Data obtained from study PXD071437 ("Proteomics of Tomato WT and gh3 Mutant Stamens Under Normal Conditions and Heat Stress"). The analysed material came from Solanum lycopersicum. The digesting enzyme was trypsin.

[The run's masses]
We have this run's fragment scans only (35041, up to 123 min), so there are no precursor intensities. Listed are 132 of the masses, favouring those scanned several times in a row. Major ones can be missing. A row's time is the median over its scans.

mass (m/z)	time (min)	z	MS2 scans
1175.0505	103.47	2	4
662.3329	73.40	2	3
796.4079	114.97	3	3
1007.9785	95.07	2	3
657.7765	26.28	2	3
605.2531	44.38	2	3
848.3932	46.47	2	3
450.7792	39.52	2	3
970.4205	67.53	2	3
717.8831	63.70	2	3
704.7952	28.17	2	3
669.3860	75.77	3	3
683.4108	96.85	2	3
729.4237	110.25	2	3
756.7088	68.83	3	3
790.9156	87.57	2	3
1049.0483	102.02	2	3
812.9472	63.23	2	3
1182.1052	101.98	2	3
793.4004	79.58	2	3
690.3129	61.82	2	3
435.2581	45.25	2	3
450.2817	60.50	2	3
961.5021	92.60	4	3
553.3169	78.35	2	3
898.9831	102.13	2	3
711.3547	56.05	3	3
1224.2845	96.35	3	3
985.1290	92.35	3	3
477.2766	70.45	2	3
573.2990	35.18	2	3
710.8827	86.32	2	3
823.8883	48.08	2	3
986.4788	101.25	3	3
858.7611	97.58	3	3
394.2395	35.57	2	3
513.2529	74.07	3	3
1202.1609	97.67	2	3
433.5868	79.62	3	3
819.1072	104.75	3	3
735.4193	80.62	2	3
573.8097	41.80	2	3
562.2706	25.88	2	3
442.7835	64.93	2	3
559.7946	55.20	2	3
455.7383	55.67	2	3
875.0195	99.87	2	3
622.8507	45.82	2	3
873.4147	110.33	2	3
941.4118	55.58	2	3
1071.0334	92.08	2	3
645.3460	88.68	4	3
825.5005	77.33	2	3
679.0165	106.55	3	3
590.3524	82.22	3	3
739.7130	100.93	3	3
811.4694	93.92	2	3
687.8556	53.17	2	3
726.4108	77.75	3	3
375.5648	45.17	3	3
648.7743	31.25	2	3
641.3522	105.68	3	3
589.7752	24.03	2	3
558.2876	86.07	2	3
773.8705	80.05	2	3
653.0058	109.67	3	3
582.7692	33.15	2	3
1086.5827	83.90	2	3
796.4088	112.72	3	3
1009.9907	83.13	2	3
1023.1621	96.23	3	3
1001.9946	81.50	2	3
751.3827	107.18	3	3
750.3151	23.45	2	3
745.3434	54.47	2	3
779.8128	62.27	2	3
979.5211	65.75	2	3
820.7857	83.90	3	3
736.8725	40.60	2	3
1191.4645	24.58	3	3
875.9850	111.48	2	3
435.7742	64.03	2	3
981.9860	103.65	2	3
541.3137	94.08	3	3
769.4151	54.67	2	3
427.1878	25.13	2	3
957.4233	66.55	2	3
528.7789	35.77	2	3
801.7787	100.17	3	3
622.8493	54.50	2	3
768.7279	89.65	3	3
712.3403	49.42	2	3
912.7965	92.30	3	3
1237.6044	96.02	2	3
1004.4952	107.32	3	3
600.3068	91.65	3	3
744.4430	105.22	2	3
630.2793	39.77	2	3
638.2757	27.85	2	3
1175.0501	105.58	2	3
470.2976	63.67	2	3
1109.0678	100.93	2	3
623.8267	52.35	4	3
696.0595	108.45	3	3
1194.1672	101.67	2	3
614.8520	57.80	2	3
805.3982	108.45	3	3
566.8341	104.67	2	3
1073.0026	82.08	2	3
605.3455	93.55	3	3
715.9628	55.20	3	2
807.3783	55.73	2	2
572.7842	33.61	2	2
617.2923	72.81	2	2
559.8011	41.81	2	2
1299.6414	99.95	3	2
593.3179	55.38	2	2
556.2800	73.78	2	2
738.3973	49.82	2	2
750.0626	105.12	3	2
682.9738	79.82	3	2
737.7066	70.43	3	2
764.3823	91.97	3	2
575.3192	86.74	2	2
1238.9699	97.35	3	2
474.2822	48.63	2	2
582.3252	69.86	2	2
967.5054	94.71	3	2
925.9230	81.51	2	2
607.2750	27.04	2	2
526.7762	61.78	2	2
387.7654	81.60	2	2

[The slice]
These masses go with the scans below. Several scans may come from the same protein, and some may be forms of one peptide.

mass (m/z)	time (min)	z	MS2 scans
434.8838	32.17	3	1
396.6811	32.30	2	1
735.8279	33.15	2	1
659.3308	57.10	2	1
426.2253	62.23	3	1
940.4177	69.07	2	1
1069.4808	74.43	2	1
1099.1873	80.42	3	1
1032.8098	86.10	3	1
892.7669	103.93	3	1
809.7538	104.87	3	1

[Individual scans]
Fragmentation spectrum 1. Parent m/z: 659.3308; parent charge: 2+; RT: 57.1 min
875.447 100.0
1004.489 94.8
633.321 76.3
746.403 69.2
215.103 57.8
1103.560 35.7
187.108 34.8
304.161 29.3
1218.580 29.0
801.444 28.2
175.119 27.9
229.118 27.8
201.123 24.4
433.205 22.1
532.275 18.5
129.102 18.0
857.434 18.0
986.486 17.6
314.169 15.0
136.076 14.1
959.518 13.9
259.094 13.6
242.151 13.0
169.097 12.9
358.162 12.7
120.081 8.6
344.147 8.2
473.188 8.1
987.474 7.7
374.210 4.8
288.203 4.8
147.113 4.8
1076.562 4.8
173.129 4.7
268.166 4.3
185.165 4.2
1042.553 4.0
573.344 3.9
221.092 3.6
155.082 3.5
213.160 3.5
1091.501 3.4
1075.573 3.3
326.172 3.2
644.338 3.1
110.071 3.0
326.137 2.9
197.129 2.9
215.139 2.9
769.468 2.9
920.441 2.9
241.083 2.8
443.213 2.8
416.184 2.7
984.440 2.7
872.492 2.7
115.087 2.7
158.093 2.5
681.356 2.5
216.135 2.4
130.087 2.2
Annotated peaks:
mz,ion
175.12,y1 +R
304.16,y2 +E
433.21,y3 +E
532.28,y4 +V
633.32,y5 +T
746.40,y6 +L
875.45,y7 +E
1004.49,y8 +E
1103.56,y9 +V
1218.58,y10 +D
215.10,b2 +VD
314.17,b3 +V
443.21,b4 +E
158.09,y1-NH3
857.43,y7-H2O
986.49,y8-H2O
187.11,a2
173.13,TV-CO internal
197.13,LT-H2O internal
201.12,TV internal
215.14,LT internal
229.12,VE internal
241.08,EE-H2O internal
259.09,EE internal
326.14,DVE-H2O internal
344.15,DVE internal
358.16,VEE internal
473.19,DVEE internal
Likeliest peptide: VDVEELTVEER [0.99]
From: 14-3-3 domain-containing protein (LOC101255667, A0A3Q7G5G1)

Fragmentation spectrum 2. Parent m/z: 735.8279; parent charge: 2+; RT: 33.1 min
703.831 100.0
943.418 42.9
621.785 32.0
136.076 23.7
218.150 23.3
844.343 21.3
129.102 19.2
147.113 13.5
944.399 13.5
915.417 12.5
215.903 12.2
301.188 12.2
Annotated peaks:
mz,ion
147.11,y1 +K
218.15,y2 +A
621.79,y10²⁺
844.34,b7
943.42,b8 +V
129.10,y1-H2O
301.19,y3-CH4SO
915.42,a8
703.83,p-CH4SO²⁺
136.08,immonium Y
Likeliest peptide: (+42.01)-ADSREENVYM(+15.99)AK [0.85]
From: 14-3-3 domain-containing protein (LOC101255667, A0A3Q7G5G1)

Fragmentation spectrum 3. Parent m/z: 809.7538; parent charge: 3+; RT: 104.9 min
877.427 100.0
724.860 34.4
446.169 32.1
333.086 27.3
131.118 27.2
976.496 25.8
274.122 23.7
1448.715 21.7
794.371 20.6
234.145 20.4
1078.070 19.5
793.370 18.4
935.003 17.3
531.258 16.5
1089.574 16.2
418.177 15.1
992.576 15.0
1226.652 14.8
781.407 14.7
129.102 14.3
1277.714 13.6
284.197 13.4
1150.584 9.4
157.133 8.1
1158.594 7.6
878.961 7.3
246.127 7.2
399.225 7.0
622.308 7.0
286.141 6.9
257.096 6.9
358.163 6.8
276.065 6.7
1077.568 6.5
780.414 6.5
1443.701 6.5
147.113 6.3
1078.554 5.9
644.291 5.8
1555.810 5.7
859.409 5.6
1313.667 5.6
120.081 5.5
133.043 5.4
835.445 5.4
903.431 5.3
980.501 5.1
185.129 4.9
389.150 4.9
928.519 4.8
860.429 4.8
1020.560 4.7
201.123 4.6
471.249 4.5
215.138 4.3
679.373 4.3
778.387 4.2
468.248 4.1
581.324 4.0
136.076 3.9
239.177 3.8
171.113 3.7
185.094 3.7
Annotated peaks:
mz,ion
147.11,y1 +K
234.15,y2 +S
622.31,y6
877.43,y9 +PSA
976.50,y10 +V
1089.57,y11 +L
1313.67,y13 +SH
1555.81,y15 +LE
935.00,y18²⁺ +LSL
1077.57,y21²⁺ +DGI
274.12,b2 +IC(+57.02)
389.15,b3 +D
446.17,b4 +G
129.10,y1-H2O
859.41,y9-H2O
246.13,a2
418.18,a4
171.11,GI internal
185.09,PS internal
201.12,LS internal
276.07,C(+57.02)D internal
284.20,GIL internal
286.14,DGI internal
333.09,C(+57.02)DG internal
399.23,DGIL internal
133.04,immonium C(cam)
Likeliest peptide: IC(+57.02)DGILSLLESHLVPSASTAESK [0.99]
From: 14-3-3 domain-containing protein (LOC101255667, A0A3Q7G5G1)

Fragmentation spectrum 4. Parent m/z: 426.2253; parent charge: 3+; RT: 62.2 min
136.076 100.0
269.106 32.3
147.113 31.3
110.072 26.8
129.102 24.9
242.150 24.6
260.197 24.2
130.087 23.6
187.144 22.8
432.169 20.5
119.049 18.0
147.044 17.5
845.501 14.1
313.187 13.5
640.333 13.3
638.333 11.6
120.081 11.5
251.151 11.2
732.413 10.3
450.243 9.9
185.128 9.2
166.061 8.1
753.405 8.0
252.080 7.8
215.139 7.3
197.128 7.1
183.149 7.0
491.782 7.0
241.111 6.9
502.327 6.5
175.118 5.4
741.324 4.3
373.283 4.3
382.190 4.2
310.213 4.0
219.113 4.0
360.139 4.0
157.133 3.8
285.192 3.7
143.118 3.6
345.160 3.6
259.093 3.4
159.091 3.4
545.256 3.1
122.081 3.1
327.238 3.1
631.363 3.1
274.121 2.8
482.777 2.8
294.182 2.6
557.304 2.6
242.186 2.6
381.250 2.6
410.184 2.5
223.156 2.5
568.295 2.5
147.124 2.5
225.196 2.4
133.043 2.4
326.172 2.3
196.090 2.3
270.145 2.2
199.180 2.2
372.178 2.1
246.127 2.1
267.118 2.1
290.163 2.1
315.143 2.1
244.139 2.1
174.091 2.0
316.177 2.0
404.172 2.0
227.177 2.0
Annotated peaks:
mz,ion
147.11,y1 +K
260.20,y2 +L
373.28,y3 +I
187.14,y3²⁺
502.33,y4 +E
631.36,y5 +E
732.41,y6 +T
845.50,y7 +L
491.78,y8²⁺ +H
557.30,y9²⁺ +M
432.17,b3 +YMH
545.26,b4 +L
129.10,y1-H2O
130.09,y1-NH3
242.19,y2-H2O
482.78,y8-H2O²⁺
267.12,a2
404.17,a3
197.13,LT-H2O internal
199.18,IL-CO internal
215.14,LT internal
223.16,HL-CO internal
227.18,IL internal
241.11,MH-CO internal
251.15,HL internal
259.09,EE internal
269.11,MH internal
360.14,TEE internal
372.18,EEI internal
382.19,MHL internal
110.07,immonium H
136.08,immonium Y
Likeliest peptide: YMHLTEEILK [0.99]
From: Chalcone synthase 2 (CHS2, P23419) (or a close relative)

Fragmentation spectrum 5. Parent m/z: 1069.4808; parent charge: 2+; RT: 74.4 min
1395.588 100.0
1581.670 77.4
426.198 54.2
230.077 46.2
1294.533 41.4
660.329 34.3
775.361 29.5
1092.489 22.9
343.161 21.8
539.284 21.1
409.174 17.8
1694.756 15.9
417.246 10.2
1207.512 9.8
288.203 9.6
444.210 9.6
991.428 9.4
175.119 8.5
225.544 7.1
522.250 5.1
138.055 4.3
Annotated peaks:
mz,ion
175.12,y1 +R
288.20,y2 +I
417.25,y3 +E
660.33,y6 +AGD
775.36,y7 +D
991.43,y9 +TD
1092.49,y10 +T
1207.51,y11 +D
1294.53,y12 +S
1395.59,y13 +T
1581.67,y14 +W
1694.76,y15 +L
230.08,b2 +DN
343.16,b3 +L
444.21,b4 +T
426.20,b4-H2O
539.28,b5-H2O
Likeliest peptide: DNLTLWTSDTTDDAGDEIR [0.99]
From: 14-3-3 domain-containing protein (LOC101255667, A0A3Q7G5G1)

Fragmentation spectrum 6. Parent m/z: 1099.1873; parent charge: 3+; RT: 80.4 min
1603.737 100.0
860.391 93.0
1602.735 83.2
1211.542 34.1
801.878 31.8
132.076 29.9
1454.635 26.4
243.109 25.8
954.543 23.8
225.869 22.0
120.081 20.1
Annotated peaks:
mz,ion
860.39,y6
1211.54,y9 +STY
1454.64,y11 +DQ
954.54,b10
1603.74,y29-H2O²⁺
120.08,b3-H2O²⁺
Likeliest peptide: AKGPATIMAIGTATPSNC(+57.02)VDQSTYPDYYFR [0.60]
From: Chalcone synthase 2 (CHS2, P23419), if the peptide is right

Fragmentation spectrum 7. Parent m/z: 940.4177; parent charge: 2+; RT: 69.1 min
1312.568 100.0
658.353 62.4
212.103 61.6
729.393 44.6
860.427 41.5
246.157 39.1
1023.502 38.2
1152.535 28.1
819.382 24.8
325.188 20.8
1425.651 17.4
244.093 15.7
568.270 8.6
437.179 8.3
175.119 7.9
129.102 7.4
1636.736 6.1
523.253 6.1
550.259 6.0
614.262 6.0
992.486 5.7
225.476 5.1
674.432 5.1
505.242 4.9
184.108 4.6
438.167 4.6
Annotated peaks:
mz,ion
175.12,y1 +R
246.16,y2 +A
658.35,y6
729.39,y7 +A
860.43,y8 +M
1023.50,y9 +Y
1152.54,y10 +E
1312.57,y11 +C(+57.02)
1425.65,y12 +I
1636.74,y14 +PN
244.09,b2 +EN
568.27,b5 +PNI
437.18,b4-H2O
438.17,b4-NH3
550.26,b5-H2O
184.11,NP-CO internal
212.10,NP internal
325.19,PNI internal
614.26,PNIC(+57.02)E internal
Likeliest peptide: ENPNIC(+57.02)EYMAPSLDAR [0.99]
From: Chalcone synthase 2 (CHS2, P23419)

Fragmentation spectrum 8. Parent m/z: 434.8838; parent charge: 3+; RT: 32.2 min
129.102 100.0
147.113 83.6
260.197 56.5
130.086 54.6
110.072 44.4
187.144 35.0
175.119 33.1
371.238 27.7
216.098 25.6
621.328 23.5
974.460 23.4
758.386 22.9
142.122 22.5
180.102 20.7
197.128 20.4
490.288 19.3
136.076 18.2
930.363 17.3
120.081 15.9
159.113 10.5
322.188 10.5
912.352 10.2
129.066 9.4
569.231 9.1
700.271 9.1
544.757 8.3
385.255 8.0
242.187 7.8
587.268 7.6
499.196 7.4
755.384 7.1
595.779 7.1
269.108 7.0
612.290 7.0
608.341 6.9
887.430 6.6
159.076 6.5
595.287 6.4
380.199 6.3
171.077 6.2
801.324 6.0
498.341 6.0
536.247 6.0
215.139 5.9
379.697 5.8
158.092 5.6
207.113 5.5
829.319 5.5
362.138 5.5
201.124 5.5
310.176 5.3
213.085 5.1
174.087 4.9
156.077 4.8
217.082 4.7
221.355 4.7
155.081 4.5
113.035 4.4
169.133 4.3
Annotated peaks:
mz,ion
147.11,y1 +K
260.20,y2 +L
490.29,y4 +TE
621.33,y5 +M
758.39,y6 +H
379.70,y6²⁺
887.43,y7 +E
974.46,y8 +S
544.76,y9²⁺ +N
215.14,b2 +IT
129.10,y1-H2O
130.09,y1-NH3
242.19,y2-H2O
536.25,y9-NH3²⁺
197.13,b2-H2O
187.14,a2
216.10,TN internal
217.08,SE internal
269.11,HM internal
362.14,MTE internal
499.20,EHMT internal
110.07,immonium H
Likeliest peptide: ITNSEHMTELK [0.99]
From: Chalcone synthase 2 (CHS2, P23419)

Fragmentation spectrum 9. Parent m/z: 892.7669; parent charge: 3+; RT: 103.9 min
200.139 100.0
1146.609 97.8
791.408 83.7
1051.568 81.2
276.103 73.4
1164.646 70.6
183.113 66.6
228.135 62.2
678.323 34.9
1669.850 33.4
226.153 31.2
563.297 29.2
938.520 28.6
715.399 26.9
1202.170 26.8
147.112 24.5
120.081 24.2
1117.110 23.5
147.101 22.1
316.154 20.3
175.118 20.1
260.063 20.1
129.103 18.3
Annotated peaks:
mz,ion
147.11,y1 +K
563.30,y4 +EMR
678.32,y5 +D
791.41,y6 +L
1051.57,y8 +FI
1164.65,y9 +L
228.14,b2 +QV
129.10,y1-H2O
200.14,a2
120.08,immonium F
Likeliest peptide: QVLSDYGNMSSAC(+57.02)VLFILDEMRK [0.90]
From: Chalcone synthase 2 (CHS2, P23419)

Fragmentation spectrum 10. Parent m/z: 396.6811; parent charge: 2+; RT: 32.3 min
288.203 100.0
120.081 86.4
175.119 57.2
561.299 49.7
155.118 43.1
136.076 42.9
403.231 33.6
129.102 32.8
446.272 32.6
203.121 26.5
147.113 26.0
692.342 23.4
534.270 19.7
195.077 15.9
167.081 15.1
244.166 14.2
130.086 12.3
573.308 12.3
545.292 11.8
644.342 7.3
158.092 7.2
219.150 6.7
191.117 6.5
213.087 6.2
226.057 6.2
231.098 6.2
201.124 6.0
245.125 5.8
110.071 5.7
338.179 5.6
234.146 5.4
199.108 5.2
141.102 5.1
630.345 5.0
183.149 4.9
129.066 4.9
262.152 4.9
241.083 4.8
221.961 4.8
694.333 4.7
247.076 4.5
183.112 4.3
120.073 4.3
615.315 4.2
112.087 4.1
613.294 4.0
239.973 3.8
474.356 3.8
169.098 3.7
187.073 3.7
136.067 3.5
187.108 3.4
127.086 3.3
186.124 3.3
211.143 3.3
Annotated peaks: -
Likeliest peptide: none found

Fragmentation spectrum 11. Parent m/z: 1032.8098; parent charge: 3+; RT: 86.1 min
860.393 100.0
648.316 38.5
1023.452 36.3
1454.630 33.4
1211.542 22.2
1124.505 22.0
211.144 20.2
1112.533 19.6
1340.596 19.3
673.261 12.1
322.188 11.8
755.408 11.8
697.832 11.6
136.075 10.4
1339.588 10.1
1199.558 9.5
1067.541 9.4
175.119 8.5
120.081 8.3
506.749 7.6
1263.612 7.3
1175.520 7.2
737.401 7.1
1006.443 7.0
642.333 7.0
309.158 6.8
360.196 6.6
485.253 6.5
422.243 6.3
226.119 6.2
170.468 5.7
Annotated peaks:
mz,ion
175.12,y1 +R
322.19,y2 +F
485.25,y3 +Y
648.32,y4 +Y
860.39,y6 +PD
1023.45,y7 +Y
1124.51,y8 +T
1211.54,y9 +S
1339.59,y10 +Q
1454.63,y11 +D
1006.44,y16²⁺
226.12,b3 +GPA
642.33,b7
755.41,b8 +I
309.16,b4-H2O
422.24,b5-H2O
737.40,b8-H2O
1067.54,b12-H2O
673.26,PSNC(+57.02)VD internal
120.08,immonium F
136.08,immonium Y
Likeliest peptide: GPATIMAIGTATPSNC(+57.02)VDQSTYPDYYFR [0.99]
From: Chalcone synthase 2 (CHS2, P23419)

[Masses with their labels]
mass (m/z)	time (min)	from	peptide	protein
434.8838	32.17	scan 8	ITNSEHMTELK	CHS2
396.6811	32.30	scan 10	no label	-
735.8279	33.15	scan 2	(+42.01)-ADSREENVYM(+15.99)AK	14-3-3 domain-containing protein (A0A3Q7G5G1)
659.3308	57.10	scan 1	VDVEELTVEER	14-3-3 domain-containing protein (A0A3Q7G5G1)
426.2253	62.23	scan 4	YMHLTEEILK	CHS2 (or a close relative)
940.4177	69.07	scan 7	ENPNIC(+57.02)EYMAPSLDAR	CHS2
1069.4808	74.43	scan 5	DNLTLWTSDTTDDAGDEIR	14-3-3 domain-containing protein (A0A3Q7G5G1)
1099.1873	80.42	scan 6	AKGPATIMAIGTATPSNC(+57.02)VDQSTYPDYYFR (uncertain)	CHS2, if the peptide is right
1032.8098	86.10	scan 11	GPATIMAIGTATPSNC(+57.02)VDQSTYPDYYFR	CHS2
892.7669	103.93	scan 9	QVLSDYGNMSSAC(+57.02)VLFILDEMRK	CHS2
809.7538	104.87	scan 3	IC(+57.02)DGILSLLESHLVPSASTAESK	14-3-3 domain-containing protein (A0A3Q7G5G1)

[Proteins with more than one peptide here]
- Scans 1, 2, 3 and 5: 4 peptides of 14-3-3 domain-containing protein (LOC101255667, A0A3Q7G5G1). These scans cover residues 2-13, 34-44, 98-120 and 228-246 of its 258 residues.
- Scans 4, 7, 8, 9 and 11: 5 peptides of Chalcone synthase 2 (CHS2, P23419). These scans cover residues 15-53, 69-94 and 329-351 of its 389 residues. 1 of the peptides could also come from a close relative. Scan 6 may belong here too.